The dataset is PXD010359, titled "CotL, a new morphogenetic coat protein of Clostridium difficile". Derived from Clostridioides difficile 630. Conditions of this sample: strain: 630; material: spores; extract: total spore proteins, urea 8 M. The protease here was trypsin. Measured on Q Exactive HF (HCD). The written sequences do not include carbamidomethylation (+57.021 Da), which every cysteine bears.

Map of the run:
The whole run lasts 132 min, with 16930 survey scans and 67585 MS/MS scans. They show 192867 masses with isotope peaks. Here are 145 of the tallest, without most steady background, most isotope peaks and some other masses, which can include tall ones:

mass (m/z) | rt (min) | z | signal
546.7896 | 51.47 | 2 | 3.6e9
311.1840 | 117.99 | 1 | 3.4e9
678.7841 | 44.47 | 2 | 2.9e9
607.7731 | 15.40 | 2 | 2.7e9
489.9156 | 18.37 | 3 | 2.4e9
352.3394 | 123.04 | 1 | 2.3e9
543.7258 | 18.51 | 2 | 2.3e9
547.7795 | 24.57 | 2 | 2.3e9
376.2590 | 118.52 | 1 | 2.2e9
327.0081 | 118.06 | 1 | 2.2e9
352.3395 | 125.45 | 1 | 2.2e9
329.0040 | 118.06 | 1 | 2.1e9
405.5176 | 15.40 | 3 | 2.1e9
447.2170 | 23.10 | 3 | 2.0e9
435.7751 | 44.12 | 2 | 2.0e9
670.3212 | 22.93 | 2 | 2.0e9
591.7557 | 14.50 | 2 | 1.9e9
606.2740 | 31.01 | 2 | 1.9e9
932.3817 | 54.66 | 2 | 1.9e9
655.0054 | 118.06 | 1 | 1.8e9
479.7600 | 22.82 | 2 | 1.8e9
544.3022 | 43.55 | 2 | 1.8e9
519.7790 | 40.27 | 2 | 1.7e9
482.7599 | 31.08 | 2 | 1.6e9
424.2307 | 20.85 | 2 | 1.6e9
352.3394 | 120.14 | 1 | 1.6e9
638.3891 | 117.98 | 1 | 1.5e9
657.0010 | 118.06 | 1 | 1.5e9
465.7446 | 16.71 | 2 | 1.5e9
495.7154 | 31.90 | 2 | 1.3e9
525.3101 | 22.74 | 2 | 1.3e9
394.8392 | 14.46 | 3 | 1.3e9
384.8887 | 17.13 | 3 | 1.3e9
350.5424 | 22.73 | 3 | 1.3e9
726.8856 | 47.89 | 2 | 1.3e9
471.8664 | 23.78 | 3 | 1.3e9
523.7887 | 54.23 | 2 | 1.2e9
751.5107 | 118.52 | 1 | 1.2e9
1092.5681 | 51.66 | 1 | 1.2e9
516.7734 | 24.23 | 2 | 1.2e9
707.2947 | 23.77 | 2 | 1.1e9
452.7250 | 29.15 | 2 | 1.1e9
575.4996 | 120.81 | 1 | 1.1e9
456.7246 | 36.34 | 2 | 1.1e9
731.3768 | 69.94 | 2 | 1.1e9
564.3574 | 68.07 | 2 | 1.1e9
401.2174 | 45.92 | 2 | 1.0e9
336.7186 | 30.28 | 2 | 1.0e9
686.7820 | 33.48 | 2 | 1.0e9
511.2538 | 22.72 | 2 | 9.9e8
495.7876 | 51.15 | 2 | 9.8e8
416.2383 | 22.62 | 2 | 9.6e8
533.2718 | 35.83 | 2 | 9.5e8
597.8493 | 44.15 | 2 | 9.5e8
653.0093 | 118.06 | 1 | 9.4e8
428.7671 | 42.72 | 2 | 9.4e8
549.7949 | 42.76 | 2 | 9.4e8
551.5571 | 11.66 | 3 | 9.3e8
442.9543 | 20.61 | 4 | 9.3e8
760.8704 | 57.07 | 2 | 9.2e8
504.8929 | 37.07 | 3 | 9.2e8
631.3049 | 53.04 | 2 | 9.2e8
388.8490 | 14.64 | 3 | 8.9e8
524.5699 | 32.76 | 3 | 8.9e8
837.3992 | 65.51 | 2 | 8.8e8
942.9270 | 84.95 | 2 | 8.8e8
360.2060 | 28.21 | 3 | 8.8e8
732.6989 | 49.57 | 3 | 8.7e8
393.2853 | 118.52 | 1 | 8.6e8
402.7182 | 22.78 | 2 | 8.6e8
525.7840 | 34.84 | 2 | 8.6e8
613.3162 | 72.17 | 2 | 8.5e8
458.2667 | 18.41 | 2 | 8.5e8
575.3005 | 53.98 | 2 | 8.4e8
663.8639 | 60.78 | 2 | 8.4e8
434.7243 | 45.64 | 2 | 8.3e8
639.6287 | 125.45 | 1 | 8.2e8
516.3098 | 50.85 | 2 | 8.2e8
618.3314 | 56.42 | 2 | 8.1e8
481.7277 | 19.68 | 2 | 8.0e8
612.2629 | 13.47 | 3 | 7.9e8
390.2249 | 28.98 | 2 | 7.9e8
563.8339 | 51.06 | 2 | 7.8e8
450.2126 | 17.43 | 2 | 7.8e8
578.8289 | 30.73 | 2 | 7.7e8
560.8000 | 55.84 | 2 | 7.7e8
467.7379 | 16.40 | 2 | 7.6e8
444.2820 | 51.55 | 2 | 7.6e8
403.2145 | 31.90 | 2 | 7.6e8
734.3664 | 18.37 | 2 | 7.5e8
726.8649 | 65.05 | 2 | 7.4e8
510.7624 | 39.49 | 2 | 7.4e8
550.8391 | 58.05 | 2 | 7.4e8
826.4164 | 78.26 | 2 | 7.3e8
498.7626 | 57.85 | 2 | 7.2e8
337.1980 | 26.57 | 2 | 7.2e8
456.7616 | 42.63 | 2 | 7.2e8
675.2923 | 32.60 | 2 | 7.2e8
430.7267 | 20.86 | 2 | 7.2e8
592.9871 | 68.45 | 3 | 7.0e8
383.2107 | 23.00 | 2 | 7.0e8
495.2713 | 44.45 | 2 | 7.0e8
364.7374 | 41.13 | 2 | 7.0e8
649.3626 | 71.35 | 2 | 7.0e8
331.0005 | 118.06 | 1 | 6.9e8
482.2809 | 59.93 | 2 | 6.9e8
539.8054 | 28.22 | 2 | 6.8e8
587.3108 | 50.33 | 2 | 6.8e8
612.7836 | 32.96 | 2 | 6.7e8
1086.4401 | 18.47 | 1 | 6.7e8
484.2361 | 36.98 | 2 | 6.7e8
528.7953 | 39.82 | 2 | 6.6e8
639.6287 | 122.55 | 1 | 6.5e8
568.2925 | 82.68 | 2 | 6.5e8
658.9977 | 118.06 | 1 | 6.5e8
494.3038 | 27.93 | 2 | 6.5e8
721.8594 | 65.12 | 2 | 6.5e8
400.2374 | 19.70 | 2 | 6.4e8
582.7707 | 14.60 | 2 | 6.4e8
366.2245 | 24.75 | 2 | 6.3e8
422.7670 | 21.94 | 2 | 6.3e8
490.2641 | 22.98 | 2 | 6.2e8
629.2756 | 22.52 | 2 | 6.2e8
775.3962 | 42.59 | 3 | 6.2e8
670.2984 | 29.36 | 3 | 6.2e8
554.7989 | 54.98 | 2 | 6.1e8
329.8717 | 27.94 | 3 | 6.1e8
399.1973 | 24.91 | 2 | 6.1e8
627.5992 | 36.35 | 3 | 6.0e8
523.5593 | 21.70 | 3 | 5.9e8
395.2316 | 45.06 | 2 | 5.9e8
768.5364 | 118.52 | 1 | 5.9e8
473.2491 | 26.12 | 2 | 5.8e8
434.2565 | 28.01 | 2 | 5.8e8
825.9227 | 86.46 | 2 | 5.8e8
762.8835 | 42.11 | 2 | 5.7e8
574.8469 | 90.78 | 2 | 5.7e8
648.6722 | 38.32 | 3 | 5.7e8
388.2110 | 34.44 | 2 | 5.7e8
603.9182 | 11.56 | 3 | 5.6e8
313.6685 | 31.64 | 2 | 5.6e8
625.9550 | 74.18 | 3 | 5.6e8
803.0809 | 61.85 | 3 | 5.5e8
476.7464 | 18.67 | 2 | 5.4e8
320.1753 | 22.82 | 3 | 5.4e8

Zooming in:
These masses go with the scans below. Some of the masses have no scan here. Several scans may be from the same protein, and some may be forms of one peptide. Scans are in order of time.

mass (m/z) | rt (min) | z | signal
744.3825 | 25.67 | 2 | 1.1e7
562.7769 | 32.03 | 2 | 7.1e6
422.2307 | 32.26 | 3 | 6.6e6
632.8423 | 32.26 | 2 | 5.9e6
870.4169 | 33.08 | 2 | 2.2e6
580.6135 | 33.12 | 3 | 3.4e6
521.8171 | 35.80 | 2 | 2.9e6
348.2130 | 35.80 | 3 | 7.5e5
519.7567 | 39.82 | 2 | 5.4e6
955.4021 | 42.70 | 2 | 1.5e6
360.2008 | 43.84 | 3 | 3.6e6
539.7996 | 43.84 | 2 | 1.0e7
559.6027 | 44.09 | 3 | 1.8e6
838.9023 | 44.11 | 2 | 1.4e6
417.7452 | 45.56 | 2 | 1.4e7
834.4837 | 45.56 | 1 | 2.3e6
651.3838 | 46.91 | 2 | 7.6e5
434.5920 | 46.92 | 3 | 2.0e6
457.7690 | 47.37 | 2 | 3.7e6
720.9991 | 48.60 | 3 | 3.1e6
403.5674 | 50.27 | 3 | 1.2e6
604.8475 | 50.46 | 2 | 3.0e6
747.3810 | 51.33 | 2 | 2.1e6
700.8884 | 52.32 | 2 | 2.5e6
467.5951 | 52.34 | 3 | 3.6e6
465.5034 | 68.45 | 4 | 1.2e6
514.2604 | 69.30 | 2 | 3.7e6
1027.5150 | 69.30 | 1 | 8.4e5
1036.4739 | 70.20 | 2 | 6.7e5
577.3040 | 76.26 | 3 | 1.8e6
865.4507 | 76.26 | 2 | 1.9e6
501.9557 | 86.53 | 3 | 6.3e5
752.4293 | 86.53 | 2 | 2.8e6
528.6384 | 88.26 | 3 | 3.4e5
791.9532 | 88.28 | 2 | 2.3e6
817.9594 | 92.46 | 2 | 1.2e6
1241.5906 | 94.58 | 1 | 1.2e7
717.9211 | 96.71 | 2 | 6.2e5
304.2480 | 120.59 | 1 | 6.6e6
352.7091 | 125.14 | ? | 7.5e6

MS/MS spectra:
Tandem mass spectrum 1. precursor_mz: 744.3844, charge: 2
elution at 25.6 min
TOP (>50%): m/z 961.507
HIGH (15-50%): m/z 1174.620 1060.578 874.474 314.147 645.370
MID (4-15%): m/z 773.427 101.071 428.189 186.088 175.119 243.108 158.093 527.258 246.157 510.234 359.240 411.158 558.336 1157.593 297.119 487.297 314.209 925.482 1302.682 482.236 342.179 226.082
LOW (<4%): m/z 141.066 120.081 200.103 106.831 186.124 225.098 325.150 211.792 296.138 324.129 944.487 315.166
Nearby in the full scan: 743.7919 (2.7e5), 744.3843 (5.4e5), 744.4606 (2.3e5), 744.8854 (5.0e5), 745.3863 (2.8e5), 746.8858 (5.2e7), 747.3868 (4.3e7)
Proposed sequence: NAQNVSTQSAQIAR, probability 99%
Annotation: 101.07: Imm-Q | 158.09: a2 | 175.12: y1 | 186.09: b2 | 200.10: internal AQ | 243.11: internal QN | 246.16: y2 | 296.14: b3-H2O | 297.12: b3-NH3 | 314.15: b3 | 342.18: internal QNV | 359.24: y3 | 411.16: b4-NH3 | 428.19: b4 | 487.30: y4 | 510.23: b5-NH3 | 527.26: b5 | 558.34: y5 | 645.37: y6 | 773.43: y7 | 874.47: y8 | 944.49: y9-NH3 | 961.51: y9 | 1060.58: y10 | 1157.59: y11-NH3 | 1174.62: y11 | 1302.68: y12

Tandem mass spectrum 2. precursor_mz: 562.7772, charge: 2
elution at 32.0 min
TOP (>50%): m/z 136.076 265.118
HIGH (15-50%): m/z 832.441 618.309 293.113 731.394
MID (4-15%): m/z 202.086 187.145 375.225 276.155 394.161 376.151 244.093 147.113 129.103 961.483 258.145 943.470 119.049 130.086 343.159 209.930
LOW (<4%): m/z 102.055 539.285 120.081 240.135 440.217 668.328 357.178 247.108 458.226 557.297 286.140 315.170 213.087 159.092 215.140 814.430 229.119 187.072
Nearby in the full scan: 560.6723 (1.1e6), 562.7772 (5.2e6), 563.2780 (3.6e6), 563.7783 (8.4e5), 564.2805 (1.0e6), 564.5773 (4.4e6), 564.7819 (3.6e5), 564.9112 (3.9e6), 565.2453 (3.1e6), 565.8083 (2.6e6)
Proposed sequence: YETLGGEVEK, probability 99%
Annotation: 102.06: Imm-E | 129.10: y1-H2O | 130.09: y1-NH3 | 136.08: Imm-Y | 147.11: y1 | 187.07: internal GE | 187.15: internal TL-CO | 215.14: internal TL | 229.12: internal EV | 244.09: internal GGE | 258.15: y2-H2O | 265.12: a2 | 276.16: y2 | 286.14: internal GEV | 293.11: b2 | 343.16: internal GGEV | 357.18: internal LGGE | 375.23: y3 | 376.15: b3-H2O | 394.16: b3 | 618.31: y6 | 731.39: y7 | 814.43: y8-H2O | 832.44: y8 | 943.47: y9-H2O | 961.48: y9

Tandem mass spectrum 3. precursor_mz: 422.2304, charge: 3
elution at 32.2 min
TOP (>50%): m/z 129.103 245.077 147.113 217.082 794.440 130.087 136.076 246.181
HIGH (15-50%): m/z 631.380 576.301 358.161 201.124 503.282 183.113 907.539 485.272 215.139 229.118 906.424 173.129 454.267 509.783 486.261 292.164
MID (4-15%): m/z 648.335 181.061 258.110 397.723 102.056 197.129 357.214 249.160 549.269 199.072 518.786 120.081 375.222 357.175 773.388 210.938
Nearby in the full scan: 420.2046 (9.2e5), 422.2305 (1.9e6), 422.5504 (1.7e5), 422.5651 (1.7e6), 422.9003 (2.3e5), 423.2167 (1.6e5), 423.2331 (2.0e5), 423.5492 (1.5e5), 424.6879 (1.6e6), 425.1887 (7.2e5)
Proposed sequence: LDELYKQEVK, probability 99%
Annotation: 102.06: Imm-E | 129.10: y1-H2O | 130.09: y1-NH3 | 136.08: Imm-Y | 147.11: y1 | 201.12: a2 | 217.08: internal DE-CO | 229.12: b2 | 245.08: internal DE | 246.18: y2 | 258.11: internal QE | 292.16: internal YK | 357.18: internal QEV | 357.21: y3-H2O | 358.16: b3 | 375.22: y3 | 397.72: y6++ | 454.27: y7++ | 485.27: y4-H2O | 486.26: y4-NH3 | 503.28: y4 | 509.78: y8-H2O++ | 518.79: y8++ | 549.27: internal YKQE | 576.30: y9++ | 631.38: y5 | 794.44: y6

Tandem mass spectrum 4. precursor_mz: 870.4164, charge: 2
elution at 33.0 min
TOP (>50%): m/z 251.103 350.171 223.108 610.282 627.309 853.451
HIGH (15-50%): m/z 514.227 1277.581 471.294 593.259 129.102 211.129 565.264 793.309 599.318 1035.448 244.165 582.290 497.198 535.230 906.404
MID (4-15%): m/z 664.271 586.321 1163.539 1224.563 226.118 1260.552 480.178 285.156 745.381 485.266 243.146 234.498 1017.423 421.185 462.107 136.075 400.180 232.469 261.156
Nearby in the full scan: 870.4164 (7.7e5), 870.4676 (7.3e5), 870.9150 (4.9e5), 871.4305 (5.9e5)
Proposed sequence: SYVINKEIEENCNK, probability 99%
Annotation: 129.10: y1-H2O | 136.08: Imm-Y | 223.11: a2 | 243.15: y2-H2O | 251.10: b2 | 261.16: y2 | 350.17: b3 | 421.19: y3 | 535.23: y4 | 664.27: y5 | 745.38: y12++ | 793.31: y6 | 906.40: y7 | 1017.42: y8-H2O | 1035.45: y8 | 1163.54: y9 | 1260.55: y10-NH3 | 1277.58: y10

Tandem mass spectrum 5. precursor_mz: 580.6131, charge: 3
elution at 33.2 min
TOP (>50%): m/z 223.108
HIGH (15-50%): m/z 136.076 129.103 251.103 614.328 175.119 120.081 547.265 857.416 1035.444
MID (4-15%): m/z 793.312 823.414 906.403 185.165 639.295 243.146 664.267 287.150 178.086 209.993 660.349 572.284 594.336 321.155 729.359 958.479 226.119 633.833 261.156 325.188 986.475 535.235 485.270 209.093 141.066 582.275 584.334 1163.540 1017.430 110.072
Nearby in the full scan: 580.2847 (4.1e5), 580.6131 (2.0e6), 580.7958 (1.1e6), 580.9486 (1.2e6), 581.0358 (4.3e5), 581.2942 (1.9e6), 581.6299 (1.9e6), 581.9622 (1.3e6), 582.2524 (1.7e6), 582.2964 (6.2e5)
Same neutral mass as scan 4, at another charge and at about the same time. Shared peaks include scan 4's b2, y2, y4, y5, y6, y7, y8 and y9.
Proposed sequence: SYVINKEIEENCNK, probability 99%
Annotation: 129.10: y1-H2O | 136.08: Imm-Y | 223.11: a2 | 243.15: y2-H2O | 251.10: b2 | 261.16: y2 | 485.27: internal INKE | 535.24: y4 | 582.28: y9++ | 639.30: y10++ | 664.27: y5 | 793.31: y6 | 906.40: y7 | 1017.43: y8-H2O | 1035.44: y8 | 1163.54: y9

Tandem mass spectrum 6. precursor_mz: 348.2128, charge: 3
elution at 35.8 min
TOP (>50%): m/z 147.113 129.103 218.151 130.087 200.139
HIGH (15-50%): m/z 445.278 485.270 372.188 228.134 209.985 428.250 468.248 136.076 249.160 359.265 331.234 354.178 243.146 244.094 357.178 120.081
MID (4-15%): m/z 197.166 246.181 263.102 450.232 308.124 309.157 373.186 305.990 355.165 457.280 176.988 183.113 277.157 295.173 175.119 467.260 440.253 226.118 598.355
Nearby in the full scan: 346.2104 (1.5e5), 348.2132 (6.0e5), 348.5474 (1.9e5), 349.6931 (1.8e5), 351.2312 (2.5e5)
Proposed sequence: KNELINIAK, probability 99%
Annotation: 129.10: y1-H2O | 130.09: y1-NH3 | 147.11: y1 | 200.14: y2-H2O | 218.15: y2 | 226.12: b2-NH3 | 228.13: internal IN | 243.15: b2 | 244.09: internal NE | 331.23: y3 | 354.18: b3-H2O | 355.17: b3-NH3 | 357.18: internal NEL | 372.19: b3 | 428.25: y4-NH3 | 440.25: b8-NH3++ | 445.28: y4 | 457.28: a4 | 467.26: b4-H2O | 468.25: b4-NH3 | 485.27: b4 | 598.36: b5

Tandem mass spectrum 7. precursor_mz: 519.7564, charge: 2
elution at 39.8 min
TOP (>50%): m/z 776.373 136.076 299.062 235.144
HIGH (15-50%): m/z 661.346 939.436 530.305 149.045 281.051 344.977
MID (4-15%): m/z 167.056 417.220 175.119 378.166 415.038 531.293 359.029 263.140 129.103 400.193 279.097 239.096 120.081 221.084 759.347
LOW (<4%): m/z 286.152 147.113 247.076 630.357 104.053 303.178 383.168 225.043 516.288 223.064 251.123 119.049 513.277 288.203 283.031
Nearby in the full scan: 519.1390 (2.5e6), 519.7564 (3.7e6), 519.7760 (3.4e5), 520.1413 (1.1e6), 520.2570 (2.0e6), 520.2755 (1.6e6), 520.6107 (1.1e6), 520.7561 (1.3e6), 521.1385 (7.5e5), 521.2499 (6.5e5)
Proposed sequence: VYDMLNQR, probability 99%
Annotation: 104.05: Imm-M | 136.08: Imm-Y | 175.12: y1 | 235.14: a2 | 247.08: internal DM | 263.14: b2 | 279.10: internal YD | 286.15: y2-NH3 | 303.18: y2 | 378.17: b3 | 400.19: y3-NH3 | 417.22: y3 | 513.28: y4-NH3 | 530.31: y4 | 661.35: y5 | 759.35: y6-NH3 | 776.37: y6 | 939.44: y7

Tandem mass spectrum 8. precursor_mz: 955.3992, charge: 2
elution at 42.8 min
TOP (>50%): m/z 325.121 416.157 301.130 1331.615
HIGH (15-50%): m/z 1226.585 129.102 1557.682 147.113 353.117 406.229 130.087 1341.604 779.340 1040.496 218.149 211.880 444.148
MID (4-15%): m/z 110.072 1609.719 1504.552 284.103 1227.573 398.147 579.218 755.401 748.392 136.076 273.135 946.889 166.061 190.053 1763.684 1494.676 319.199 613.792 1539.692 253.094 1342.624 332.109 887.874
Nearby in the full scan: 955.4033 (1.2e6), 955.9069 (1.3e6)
Proposed sequence: unknown

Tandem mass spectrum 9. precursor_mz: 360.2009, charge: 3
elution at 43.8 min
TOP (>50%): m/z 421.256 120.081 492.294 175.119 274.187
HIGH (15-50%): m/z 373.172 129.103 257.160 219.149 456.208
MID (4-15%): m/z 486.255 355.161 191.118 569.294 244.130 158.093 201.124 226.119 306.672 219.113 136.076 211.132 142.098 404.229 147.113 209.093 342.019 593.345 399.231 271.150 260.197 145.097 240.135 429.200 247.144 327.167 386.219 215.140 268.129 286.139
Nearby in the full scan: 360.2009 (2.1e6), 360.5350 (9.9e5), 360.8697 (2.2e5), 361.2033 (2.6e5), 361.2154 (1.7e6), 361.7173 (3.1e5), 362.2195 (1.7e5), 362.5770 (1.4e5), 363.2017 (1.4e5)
Proposed sequence: DKELTAFVR, probability 99%
Annotation: 120.08: Imm-F | 158.09: y1-NH3 | 175.12: y1 | 191.12: internal AF-CO | 211.13: y3++ | 215.14: internal LT | 219.11: internal AF | 219.15: internal FV-CO | 226.12: b2-H2O | 244.13: b2 | 247.14: internal FV | 257.16: y2-NH3 | 274.19: y2 | 355.16: b3-H2O | 373.17: b3 | 404.23: y3-NH3 | 421.26: y3 | 486.26: b4 | 492.29: y4 | 569.29: b5-H2O | 593.35: y5

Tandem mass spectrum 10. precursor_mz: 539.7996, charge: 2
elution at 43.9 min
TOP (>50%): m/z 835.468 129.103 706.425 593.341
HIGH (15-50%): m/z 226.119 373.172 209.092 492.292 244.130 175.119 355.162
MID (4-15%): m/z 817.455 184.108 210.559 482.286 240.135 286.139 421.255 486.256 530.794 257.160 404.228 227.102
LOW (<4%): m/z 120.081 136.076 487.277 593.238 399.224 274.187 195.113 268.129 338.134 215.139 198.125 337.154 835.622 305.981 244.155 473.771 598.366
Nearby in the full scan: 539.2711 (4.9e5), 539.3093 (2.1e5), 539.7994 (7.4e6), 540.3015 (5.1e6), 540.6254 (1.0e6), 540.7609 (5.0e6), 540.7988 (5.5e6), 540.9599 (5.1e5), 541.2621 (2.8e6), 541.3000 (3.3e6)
Same neutral mass as scan 9, at another charge and at about the same time. The peaks in common include scan 9's b2, b3, b4, y1, y2, y3, y4 and y5.
Proposed sequence: DKELTAFVR, probability 99%
Annotation: 120.08: Imm-F | 175.12: y1 | 215.14: internal LT | 226.12: b2-H2O | 227.10: b2-NH3 | 244.13: b2 | 257.16: y2-NH3 | 274.19: y2 | 355.16: b3-H2O | 373.17: b3 | 404.23: y3-NH3 | 421.26: y3 | 473.77: y8-NH3++ | 482.29: y8++ | 486.26: b4 | 492.29: y4 | 530.79: prec-H2O++ | 593.34: y5 | 706.43: y6 | 817.46: y7-H2O | 835.47: y7

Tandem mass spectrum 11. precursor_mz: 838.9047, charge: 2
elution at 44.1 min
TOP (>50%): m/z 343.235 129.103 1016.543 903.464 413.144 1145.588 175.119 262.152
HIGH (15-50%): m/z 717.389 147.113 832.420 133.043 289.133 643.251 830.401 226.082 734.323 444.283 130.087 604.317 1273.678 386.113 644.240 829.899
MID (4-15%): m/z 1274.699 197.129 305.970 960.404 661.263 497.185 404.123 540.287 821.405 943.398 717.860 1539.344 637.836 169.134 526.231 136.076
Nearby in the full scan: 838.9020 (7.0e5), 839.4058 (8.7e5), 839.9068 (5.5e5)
Proposed sequence: ENCKELADICTPVK, probability 99%
Annotation: 129.10: y1-H2O | 130.09: y1-NH3 | 133.04: Imm-C(cam) | 147.11: y1 | 169.13: internal PV-CO | 197.13: internal PV | 226.08: b2-H2O | 289.13: internal CK | 343.24: y3 | 386.11: b3-H2O | 404.12: b3 | 444.28: y4 | 604.32: y5 | 643.25: b5-H2O | 644.24: b5-NH3 | 661.26: b5 | 717.39: y6 | 829.90: prec-H2O++ | 830.40: prec-NH3++ | 832.42: y7 | 903.46: y8 | 943.40: b8-NH3 | 960.40: b8 | 1016.54: y9 | 1145.59: y10 | 1273.68: y11

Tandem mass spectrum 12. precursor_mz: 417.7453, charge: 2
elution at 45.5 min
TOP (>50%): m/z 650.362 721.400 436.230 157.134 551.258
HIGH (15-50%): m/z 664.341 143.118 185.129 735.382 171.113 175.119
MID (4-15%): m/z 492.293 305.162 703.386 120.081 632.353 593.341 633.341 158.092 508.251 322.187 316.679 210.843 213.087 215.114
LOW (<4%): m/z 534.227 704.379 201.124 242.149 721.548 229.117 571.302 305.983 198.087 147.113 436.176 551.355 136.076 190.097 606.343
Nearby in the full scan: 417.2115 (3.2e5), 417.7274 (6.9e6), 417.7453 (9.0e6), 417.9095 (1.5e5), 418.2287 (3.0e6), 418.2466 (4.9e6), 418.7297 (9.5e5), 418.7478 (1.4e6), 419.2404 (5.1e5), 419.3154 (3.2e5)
Proposed sequence: IAGTGIFR, probability 99%
Annotation: 120.08: Imm-F | 143.12: internal GI-CO | 157.13: a2 | 158.09: y1-NH3 | 171.11: internal GI | 175.12: y1 | 185.13: b2 | 242.15: b3 | 305.16: y2-NH3 | 316.68: y6-H2O++ | 322.19: y2 | 492.29: y4 | 593.34: y5 | 632.35: y6-H2O | 633.34: y6-NH3 | 650.36: y6 | 703.39: y7-H2O | 704.38: y7-NH3 | 721.40: y7

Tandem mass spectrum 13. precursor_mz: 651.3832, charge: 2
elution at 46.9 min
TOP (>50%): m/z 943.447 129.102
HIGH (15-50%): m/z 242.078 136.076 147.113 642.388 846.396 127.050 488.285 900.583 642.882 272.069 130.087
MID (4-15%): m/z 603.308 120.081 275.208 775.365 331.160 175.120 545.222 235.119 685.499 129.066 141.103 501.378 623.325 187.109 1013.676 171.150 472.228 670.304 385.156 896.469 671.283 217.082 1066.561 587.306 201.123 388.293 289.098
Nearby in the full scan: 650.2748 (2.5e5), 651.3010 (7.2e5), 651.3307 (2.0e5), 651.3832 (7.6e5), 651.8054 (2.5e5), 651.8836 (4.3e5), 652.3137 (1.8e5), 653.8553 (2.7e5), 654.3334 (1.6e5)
Proposed sequence: QCLSQAILLKK, probability 99%
Annotation: 129.10: y1-H2O | 130.09: y1-NH3 | 147.11: y1 | 272.07: b2-NH3 | 275.21: y2 | 289.10: b2 | 385.16: b3-NH3 | 388.29: y3 | 501.38: y4 | 670.30: b6-H2O | 671.28: b6-NH3 | 685.50: y6 | 896.47: b8-H2O | 900.58: y8 | 1013.68: y9

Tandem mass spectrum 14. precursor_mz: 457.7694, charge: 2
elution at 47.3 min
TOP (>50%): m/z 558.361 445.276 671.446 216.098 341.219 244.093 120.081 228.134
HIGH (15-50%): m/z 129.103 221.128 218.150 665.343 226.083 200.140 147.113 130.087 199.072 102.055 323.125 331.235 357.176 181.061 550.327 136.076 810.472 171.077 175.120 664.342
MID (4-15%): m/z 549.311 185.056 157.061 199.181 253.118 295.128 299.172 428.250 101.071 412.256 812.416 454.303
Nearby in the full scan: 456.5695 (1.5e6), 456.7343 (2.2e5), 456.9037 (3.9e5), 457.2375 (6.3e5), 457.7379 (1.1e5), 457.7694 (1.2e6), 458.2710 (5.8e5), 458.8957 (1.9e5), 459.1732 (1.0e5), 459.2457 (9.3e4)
Compared with scan 6, this peptide measures about 128.09 Da lighter. The peaks in common include that scan's y1, y2, y3 and y4. Moved by the same mass: scan 6's b3 to 244.09 (b2 here), b4 to 357.18 (b3 here).
Proposed sequence: NELINIAK, probability 99%
Annotation: 102.06: Imm-E | 129.10: y1-H2O | 130.09: y1-NH3 | 147.11: y1 | 200.14: y2-H2O | 216.10: a2 | 218.15: y2 | 226.08: b2-H2O | 228.13: internal IN | 244.09: b2 | 299.17: internal NIA | 331.24: y3 | 341.22: internal LIN | 357.18: b3 | 412.26: internal INIA | 428.25: y4-NH3 | 445.28: y4 | 454.30: internal LINI | 558.36: y5 | 671.45: y6

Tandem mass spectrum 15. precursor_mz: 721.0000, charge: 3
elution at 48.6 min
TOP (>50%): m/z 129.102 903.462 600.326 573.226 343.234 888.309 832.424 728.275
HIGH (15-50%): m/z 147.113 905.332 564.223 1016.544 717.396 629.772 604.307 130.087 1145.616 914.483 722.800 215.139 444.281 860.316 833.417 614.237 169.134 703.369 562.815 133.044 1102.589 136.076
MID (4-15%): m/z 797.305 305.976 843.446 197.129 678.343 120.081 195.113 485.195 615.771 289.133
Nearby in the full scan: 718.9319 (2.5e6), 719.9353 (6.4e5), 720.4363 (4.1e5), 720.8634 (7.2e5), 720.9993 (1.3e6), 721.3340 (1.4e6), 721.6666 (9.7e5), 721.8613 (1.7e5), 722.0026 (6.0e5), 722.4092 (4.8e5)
Compared with scan 11, this peptide measures about 484.18 Da heavier. The peaks in common include that scan's y1, y3, y4, y5, y6, y7, y8 and y9. Moved by the same mass: that scan's b3 to 888.31 (b7 here).
Proposed sequence: CAN[-17.0265]RENCKELADICTPVK, probability 65% or CANREN[-17.0265]CKELADICTPVK, probability 5% or other, probability 30%
Annotation for the leading candidate: 129.10: y1-H2O | 130.09: y1-NH3 | 133.04: a1 | 147.11: y1 | 169.13: internal PV-CO | 197.13: internal PV | 289.13: internal CK | 343.23: y3 | 444.28: y4 | 485.20: b4 | 564.22: b9-H2O++ | 573.23: b9++ | 604.31: y5 | 614.24: b5 | 629.77: b10++ | 717.40: y6 | 722.80: b12++ | 728.28: b6 | 832.42: y7 | 860.32: a7 | 888.31: b7 | 903.46: y8 | 1016.54: y9

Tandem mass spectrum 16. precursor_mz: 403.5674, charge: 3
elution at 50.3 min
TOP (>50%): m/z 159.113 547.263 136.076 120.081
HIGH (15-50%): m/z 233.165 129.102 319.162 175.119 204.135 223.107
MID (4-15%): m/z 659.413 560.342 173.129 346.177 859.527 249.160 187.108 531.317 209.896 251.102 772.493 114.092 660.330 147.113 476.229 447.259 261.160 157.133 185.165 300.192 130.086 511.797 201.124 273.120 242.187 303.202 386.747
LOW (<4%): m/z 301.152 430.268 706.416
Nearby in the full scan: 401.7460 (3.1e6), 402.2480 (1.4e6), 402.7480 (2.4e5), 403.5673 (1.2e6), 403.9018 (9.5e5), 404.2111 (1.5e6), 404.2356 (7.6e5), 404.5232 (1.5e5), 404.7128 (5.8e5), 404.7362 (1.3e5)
Proposed sequence: SVYSLVLKDGK, probability 99%
Annotation: 129.10: y1-H2O | 130.09: y1-NH3 | 136.08: Imm-Y | 147.11: y1 | 159.11: a2 | 173.13: internal SL-CO | 187.11: b2 | 201.12: internal SL | 204.14: y2 | 223.11: internal YS-CO | 242.19: internal LK | 251.10: internal YS | 300.19: internal SLV | 301.15: y3-H2O | 319.16: y3 | 386.75: y7++ | 430.27: y8++ | 447.26: y4 | 511.80: y9++ | 560.34: y5 | 659.41: y6 | 772.49: y7 | 859.53: y8

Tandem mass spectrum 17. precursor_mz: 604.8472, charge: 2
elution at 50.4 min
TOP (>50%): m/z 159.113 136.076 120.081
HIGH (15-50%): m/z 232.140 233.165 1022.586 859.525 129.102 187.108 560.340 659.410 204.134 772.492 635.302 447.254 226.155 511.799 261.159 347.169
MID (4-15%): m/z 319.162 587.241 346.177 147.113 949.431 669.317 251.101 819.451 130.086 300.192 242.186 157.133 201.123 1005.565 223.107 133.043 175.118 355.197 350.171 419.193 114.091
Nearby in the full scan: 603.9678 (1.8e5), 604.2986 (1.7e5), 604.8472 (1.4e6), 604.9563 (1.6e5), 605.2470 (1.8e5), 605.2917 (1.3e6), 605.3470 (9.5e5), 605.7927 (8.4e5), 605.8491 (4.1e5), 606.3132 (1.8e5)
Same neutral mass as scan 16, at another charge and at about the same time. Recurring here: that scan's y2, y3, y4, y5, y6, y7, y8 and y9++.
Proposed sequence: SVYSLVLKDGK, probability 99%
Annotation: 129.10: y1-H2O | 130.09: y1-NH3 | 136.08: Imm-Y | 147.11: y1 | 159.11: a2 | 187.11: b2 | 201.12: internal SL | 204.13: y2 | 223.11: internal YS-CO | 242.19: internal LK | 251.10: internal YS | 300.19: internal SLV | 319.16: y3 | 350.17: b3 | 419.19: b4-H2O | 447.25: y4 | 511.80: y9++ | 560.34: y5 | 659.41: y6 | 772.49: y7 | 859.53: y8 | 1005.57: b9 | 1022.59: y9

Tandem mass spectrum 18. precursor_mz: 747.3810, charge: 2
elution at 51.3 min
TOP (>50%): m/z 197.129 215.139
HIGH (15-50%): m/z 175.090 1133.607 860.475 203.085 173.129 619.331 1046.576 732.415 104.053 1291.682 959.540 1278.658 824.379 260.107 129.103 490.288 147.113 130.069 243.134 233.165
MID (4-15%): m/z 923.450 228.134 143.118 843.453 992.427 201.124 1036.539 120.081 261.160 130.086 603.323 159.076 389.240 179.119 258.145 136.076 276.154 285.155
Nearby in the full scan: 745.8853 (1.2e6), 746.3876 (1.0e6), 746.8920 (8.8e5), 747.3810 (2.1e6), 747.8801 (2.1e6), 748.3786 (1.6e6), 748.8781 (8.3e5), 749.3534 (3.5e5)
Proposed sequence: MAGTSSVQIETLEK, probability 99%
Annotation: 104.05: Imm-M | 129.10: y1-H2O | 130.09: y1-NH3 | 147.11: y1 | 159.08: internal GT | 175.09: a2 | 197.13: internal TL-H2O | 203.09: b2 | 215.14: internal TL | 228.13: internal VQ | 243.13: internal IE | 258.15: y2-H2O | 260.11: b3 | 276.15: y2 | 389.24: y3 | 490.29: y4 | 619.33: y5 | 732.42: y6 | 843.45: y7-NH3 | 860.48: y7 | 959.54: y8 | 1046.58: y9 | 1133.61: y10 | 1291.68: y12

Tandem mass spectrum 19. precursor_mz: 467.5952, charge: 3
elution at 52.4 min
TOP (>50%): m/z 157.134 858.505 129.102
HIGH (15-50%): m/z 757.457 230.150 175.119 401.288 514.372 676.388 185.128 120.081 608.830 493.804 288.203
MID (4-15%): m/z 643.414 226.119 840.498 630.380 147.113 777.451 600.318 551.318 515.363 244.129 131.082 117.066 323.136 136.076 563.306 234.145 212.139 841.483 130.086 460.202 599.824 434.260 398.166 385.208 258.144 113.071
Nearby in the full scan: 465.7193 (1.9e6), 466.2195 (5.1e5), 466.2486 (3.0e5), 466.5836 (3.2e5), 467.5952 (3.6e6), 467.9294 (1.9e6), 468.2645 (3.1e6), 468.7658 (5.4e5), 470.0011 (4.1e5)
Proposed sequence: ALDDKTNELLLR, probability 99%
Annotation: 157.13: a2 | 175.12: y1 | 185.13: b2 | 212.14: internal KT-H2O | 230.15: internal KT | 244.13: internal DK | 288.20: y2 | 401.29: y3 | 460.20: internal DDKT | 493.80: y8++ | 514.37: y4 | 551.32: y9++ | 599.82: y10-H2O++ | 600.32: y10-NH3++ | 608.83: y10++ | 643.41: y5 | 757.46: y6 | 840.50: y7-H2O | 841.48: y7-NH3 | 858.51: y7

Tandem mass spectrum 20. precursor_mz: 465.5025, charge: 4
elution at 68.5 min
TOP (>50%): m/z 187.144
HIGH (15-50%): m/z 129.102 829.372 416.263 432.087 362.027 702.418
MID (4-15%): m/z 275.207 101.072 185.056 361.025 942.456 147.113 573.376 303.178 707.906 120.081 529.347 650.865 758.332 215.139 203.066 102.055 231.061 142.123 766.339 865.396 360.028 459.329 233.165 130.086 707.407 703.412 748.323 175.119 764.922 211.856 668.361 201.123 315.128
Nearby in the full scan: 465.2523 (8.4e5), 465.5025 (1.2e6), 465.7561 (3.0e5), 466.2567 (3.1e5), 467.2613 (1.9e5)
Proposed sequence: TIDDLEREAIENAIKK isolated at M+1, probability 99%
Annotation: 102.06: Imm-E | 129.10: y1-H2O | 130.09: y1-NH3 | 147.11: y1 | 187.14: a2 | 215.14: b2 | 275.21: y2 | 315.13: internal ENA | 459.33: y4 | 573.38: y5 | 650.87: y11++ | 702.42: y6 | 707.41: y12++ | 707.91: y12++ isotope | 764.92: y13++

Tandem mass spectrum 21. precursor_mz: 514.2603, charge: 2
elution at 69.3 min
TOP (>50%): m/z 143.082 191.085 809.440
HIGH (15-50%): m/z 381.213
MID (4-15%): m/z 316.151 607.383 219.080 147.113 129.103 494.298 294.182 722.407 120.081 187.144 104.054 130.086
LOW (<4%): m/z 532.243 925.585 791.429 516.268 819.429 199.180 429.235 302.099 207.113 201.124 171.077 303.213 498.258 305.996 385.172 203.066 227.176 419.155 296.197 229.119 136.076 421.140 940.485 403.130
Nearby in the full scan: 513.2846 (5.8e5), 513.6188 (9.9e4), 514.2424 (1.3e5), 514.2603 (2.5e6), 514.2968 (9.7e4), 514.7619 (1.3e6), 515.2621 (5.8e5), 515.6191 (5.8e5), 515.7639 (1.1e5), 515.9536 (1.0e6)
Proposed sequence: SMSDLISFK, probability 99%
Annotation: 104.05: Imm-M | 120.08: Imm-F | 129.10: y1-H2O | 130.09: y1-NH3 | 147.11: y1 | 191.09: a2 | 199.18: internal LI-CO | 201.12: internal IS | 203.07: internal SD | 219.08: b2 | 227.18: internal LI | 229.12: internal DL | 294.18: y2 | 316.15: internal SDL | 381.21: y3 | 403.13: b4-H2O | 421.14: b4 | 429.24: internal SDLI | 494.30: y4 | 607.38: y5 | 722.41: y6 | 791.43: y7-H2O | 809.44: y7 | 940.49: y8

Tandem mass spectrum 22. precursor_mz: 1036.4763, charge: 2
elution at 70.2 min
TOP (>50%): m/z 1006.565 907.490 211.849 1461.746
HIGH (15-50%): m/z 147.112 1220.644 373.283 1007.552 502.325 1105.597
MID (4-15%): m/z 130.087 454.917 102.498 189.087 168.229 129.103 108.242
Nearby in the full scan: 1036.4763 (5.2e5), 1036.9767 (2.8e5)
Proposed sequence: SETSGDQM[+15.9949]DVVNYQELLK, probability 90%
Annotation: 129.10: y1-H2O | 130.09: y1-NH3 | 147.11: y1 | 189.09: a2 | 373.28: y3 | 502.33: y4 | 907.49: y7 | 1006.57: y8 | 1220.64: y10

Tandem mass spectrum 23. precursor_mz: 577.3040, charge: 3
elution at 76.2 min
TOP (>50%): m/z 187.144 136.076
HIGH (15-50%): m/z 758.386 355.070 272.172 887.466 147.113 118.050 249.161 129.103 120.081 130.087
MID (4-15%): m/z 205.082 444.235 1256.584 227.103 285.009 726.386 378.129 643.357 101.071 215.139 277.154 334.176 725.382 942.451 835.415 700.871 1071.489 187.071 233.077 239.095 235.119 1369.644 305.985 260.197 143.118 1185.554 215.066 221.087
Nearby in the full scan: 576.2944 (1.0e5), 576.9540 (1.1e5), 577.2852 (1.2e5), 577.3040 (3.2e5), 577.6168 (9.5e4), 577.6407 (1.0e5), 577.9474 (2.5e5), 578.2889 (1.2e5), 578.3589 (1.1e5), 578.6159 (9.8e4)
Proposed sequence: TIDDLEREAIENAIK, probability 90%
Annotation: 129.10: y1-H2O | 130.09: y1-NH3 | 147.11: y1 | 187.14: a2 | 215.14: b2 | 260.20: y2 | 643.36: y11++ | 700.87: y12++ | 758.39: y13++

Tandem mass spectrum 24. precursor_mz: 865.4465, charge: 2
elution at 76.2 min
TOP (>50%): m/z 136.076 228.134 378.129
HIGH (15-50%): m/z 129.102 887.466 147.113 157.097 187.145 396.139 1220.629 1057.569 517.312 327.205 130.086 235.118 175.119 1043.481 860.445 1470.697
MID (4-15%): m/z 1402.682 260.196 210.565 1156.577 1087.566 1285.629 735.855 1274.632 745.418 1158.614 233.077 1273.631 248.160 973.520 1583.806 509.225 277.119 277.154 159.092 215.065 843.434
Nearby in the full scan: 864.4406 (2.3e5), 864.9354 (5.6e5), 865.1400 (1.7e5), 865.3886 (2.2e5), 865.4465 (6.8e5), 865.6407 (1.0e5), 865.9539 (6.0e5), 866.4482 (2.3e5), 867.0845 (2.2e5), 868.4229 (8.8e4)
Proposed sequence: TIDDLEREAIENAIK, probability 90%
Annotation: 129.10: y1-H2O | 130.09: y1-NH3 | 147.11: y1 | 187.15: a2 | 260.20: y2 | 735.86: b13++ | 843.43: b7 | 887.47: y8 | 1043.48: b9 | 1156.58: b10 | 1285.63: b11 | 1470.70: b13 | 1583.81: b14

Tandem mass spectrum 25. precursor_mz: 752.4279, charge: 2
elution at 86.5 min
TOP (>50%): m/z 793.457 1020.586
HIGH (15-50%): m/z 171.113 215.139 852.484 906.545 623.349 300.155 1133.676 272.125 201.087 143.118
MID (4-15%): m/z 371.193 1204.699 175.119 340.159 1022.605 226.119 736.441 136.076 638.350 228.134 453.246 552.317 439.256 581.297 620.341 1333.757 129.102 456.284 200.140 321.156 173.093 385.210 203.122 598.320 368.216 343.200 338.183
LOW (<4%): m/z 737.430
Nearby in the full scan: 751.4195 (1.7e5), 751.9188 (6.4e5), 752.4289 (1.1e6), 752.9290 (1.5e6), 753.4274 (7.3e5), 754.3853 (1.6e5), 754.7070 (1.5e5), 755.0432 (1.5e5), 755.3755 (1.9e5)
Proposed sequence: VAEALNIGIATLYR, probability 99%
Annotation: 136.08: Imm-Y | 143.12: a2 | 171.11: b2 | 173.09: internal AT | 175.12: y1 | 200.14: internal LN-CO | 201.09: internal AE | 215.14: internal TL | 228.13: internal LN | 272.13: internal AEA | 300.16: b3 | 321.16: y2-NH3 | 338.18: y2 | 343.20: a4 | 371.19: b4 | 385.21: internal AEAL | 552.32: y4 | 581.30: b6-NH3 | 598.32: b6 | 623.35: y5 | 736.44: y6 | 793.46: y7 | 906.55: y8 | 1020.59: y9 | 1133.68: y10 | 1204.70: y11 | 1333.76: y12

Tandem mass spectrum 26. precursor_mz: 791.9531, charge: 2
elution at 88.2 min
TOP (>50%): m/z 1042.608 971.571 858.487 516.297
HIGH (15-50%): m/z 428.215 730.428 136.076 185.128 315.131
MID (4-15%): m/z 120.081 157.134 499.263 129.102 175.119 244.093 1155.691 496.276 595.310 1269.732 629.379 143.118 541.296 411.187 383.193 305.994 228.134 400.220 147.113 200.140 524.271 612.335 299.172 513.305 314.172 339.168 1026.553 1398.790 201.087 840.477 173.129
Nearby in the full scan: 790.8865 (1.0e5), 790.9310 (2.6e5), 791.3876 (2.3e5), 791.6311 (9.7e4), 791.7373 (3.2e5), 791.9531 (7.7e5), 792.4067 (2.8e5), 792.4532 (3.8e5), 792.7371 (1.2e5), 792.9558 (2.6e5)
Proposed sequence: IAENIAIQTIPMLR, probability 99%
Annotation: 157.13: a2 | 175.12: y1 | 185.13: b2 | 200.14: internal NI-CO | 201.09: internal AE | 228.13: internal NI | 244.09: internal EN | 299.17: internal NIA | 314.17: b3 | 315.13: internal AEN | 400.22: a4 | 411.19: b4-NH3 | 428.22: b4 | 513.31: a5 | 516.30: y4 | 524.27: b5-NH3 | 541.30: b5 | 595.31: b6-NH3 | 612.34: b6 | 629.38: y5 | 730.43: y6 | 840.48: y7-H2O | 858.49: y7 | 971.57: y8 | 1042.61: y9 | 1155.69: y10 | 1269.73: y11 | 1398.79: y12

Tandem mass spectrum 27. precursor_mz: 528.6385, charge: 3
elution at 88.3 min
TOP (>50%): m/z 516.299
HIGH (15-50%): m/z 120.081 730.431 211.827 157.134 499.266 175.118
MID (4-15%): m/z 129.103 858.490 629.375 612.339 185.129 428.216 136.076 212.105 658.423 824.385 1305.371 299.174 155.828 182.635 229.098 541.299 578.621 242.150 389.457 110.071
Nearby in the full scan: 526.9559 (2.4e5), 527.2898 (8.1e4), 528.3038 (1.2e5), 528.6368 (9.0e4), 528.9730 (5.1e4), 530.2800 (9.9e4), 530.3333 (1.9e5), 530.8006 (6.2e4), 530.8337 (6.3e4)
Proposed sequence: IAENIAIQTIPMLR isolated at M+1, probability 99%
Annotation: 157.13: a2 | 175.12: y1 | 185.13: b2 | 242.15: internal IQ | 299.17: internal NIA | 428.22: b4 | 499.27: y4-NH3 | 516.30: y4 | 541.30: b5 | 612.34: b6 | 629.38: y5 | 730.43: y6 | 858.49: y7

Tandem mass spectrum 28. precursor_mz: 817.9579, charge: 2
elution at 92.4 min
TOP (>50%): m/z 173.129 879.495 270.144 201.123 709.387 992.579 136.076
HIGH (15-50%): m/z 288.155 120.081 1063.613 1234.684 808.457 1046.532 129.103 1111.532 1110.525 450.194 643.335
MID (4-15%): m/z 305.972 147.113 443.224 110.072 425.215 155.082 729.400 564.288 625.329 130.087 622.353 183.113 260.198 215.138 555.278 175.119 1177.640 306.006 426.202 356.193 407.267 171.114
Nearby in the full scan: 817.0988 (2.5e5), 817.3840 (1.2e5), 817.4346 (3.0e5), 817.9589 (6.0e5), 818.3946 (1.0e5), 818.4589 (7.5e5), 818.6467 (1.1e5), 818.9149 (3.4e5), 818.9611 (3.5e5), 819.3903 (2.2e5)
Proposed sequence: SLSLGNAIAVSTNFIK, probability 99%
Annotation: 120.08: Imm-F | 129.10: y1-H2O | 130.09: y1-NH3 | 147.11: y1 | 171.11: internal LG | 173.13: a2 | 183.11: b2-H2O | 201.12: b2 | 260.20: y2 | 270.14: b3-H2O | 288.16: b3 | 356.19: internal LGNA | 407.27: y3 | 555.28: b6-NH3 | 622.35: y5 | 625.33: b7-H2O | 643.34: b7 | 709.39: y6 | 808.46: y7 | 879.50: y8 | 992.58: y9 | 1063.61: y10 | 1234.68: y12

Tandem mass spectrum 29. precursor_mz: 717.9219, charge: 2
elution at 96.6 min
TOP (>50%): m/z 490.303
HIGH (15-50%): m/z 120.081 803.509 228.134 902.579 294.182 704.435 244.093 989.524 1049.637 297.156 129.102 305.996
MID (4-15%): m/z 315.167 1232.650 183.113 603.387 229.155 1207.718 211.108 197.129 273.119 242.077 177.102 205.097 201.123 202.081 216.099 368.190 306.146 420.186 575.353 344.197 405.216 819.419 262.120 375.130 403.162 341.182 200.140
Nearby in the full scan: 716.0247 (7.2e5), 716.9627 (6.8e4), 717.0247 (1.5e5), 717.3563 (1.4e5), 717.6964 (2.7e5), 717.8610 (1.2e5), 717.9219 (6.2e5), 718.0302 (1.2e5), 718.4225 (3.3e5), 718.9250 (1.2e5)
Proposed sequence: INSAFVVTLPVFK, probability 99%
Annotation: 120.08: Imm-F | 129.10: y1-H2O | 183.11: internal VT-H2O | 197.13: internal PV | 200.14: a2 | 201.12: internal VT | 202.08: internal NS | 211.11: b2-NH3 | 228.13: b2 | 273.12: internal NSA | 294.18: y2 | 297.16: b3-H2O | 306.15: internal SAF | 315.17: b3 | 344.20: internal PVF | 368.19: b4-H2O | 405.22: internal SAFV | 420.19: internal NSAF | 490.30: y4 | 603.39: y5 | 704.44: y6 | 803.51: y7 | 902.58: y8 | 1049.64: y9 | 1207.72: y11

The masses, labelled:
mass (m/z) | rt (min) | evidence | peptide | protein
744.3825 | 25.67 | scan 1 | NAQNVSTQSAQIAR | Tellurite associated resistance protein (Q186J3)
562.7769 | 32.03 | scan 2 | YETLGGEVEK | Tellurite associated resistance protein (Q186J3)
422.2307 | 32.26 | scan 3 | LDELYKQEVK | Fis family transcriptional regulator (A0A031WGU9)
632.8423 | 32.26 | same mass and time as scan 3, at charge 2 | LDELYKQEVK | Fis family transcriptional regulator (A0A031WGU9)
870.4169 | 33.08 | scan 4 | SYVINKEIEENCNK | Fis family transcriptional regulator (A0A031WGU9)
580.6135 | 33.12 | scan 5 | SYVINKEIEENCNK | Fis family transcriptional regulator (A0A031WGU9)
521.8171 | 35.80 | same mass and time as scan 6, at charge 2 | KNELINIAK | Uncharacterized protein (Q180D2)
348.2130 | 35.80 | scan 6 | KNELINIAK | Uncharacterized protein (Q180D2)
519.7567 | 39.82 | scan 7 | VYDMLNQR | Tellurite associated resistance protein (Q186J3)
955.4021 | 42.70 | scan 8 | unknown | -
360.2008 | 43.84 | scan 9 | DKELTAFVR | Fis family transcriptional regulator (A0A031WGU9)
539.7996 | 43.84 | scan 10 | DKELTAFVR | Fis family transcriptional regulator (A0A031WGU9)
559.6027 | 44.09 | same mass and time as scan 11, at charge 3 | ENCKELADICTPVK | Fis family transcriptional regulator (A0A031WGU9)
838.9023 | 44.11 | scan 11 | ENCKELADICTPVK | Fis family transcriptional regulator (A0A031WGU9)
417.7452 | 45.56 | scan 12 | IAGTGIFR | Fis family transcriptional regulator (A0A031WGU9)
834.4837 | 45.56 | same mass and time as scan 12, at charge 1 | IAGTGIFR | Fis family transcriptional regulator (A0A031WGU9)
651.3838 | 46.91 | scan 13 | QCLSQAILLKK | Tellurite associated resistance protein (Q186J3)
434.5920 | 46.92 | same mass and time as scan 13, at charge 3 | QCLSQAILLKK | Tellurite associated resistance protein (Q186J3)
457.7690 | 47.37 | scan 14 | NELINIAK | Uncharacterized protein (Q180D2)
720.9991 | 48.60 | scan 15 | CAN[-17.0265]RENCKELADICTPVK (uncertain) | Fis family transcriptional regulator (A0A031WGU9), if the peptide is right
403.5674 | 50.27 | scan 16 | SVYSLVLKDGK | Fis family transcriptional regulator (A0A031WGU9)
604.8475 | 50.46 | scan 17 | SVYSLVLKDGK | Fis family transcriptional regulator (A0A031WGU9)
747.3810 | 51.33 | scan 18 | MAGTSSVQIETLEK | Tellurite associated resistance protein (Q186J3)
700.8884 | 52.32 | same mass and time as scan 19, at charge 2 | ALDDKTNELLLR | Tellurite associated resistance protein (Q186J3)
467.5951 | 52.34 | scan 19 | ALDDKTNELLLR | Tellurite associated resistance protein (Q186J3)
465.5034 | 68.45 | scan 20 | TIDDLEREAIENAIKK isolated at M+1 | Fis family transcriptional regulator (A0A031WGU9)
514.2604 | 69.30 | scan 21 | SMSDLISFK | Fis family transcriptional regulator (A0A031WGU9)
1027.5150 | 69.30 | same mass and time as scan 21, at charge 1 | SMSDLISFK | Fis family transcriptional regulator (A0A031WGU9)
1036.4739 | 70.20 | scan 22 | SETSGDQM[+15.9949]DVVNYQELLK | Tellurite associated resistance protein (Q186J3)
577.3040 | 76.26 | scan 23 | TIDDLEREAIENAIK | Fis family transcriptional regulator (A0A031WGU9)
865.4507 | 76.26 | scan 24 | TIDDLEREAIENAIK | Fis family transcriptional regulator (A0A031WGU9)
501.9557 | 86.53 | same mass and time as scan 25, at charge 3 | VAEALNIGIATLYR | Fis family transcriptional regulator (A0A031WGU9)
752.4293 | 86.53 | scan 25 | VAEALNIGIATLYR | Fis family transcriptional regulator (A0A031WGU9)
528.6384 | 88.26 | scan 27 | IAENIAIQTIPMLR isolated at M+1 | Tellurite associated resistance protein (Q186J3)
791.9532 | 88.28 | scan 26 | IAENIAIQTIPMLR | Tellurite associated resistance protein (Q186J3)
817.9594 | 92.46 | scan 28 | SLSLGNAIAVSTNFIK | Uncharacterized protein (Q180D2)
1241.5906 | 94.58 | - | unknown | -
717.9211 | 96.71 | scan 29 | INSAFVVTLPVFK | Tellurite associated resistance protein (Q186J3)
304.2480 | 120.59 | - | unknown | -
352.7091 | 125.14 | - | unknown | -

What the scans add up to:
- Scans 1, 2, 7, 13, 18, 19, 22, 26, 27 and 29: 9 peptides of Tellurite associated resistance protein (CD630_16390, Q186J3). These scans cover residues 140-149, 208-233, 239-252, 265-288 and 298-337 of its 378 residues.
- Scans 3, 4, 5, 9, 10, 11, 12, 16, 17, 20, 21, 23, 24 and 25: 10 peptides of Fis family transcriptional regulator (BN1095_340190, A0A031WGU9). These scans cover residues 35-42, 53-77, 82-95, 121-164 and 175-188 of its 197 residues. Scan 15 may belong here too.
- Scans 6, 14 and 28: 3 peptides of Uncharacterized protein (CD630_32890, Q180D2). These scans cover residues 2-17 and 67-75 of its 121 residues.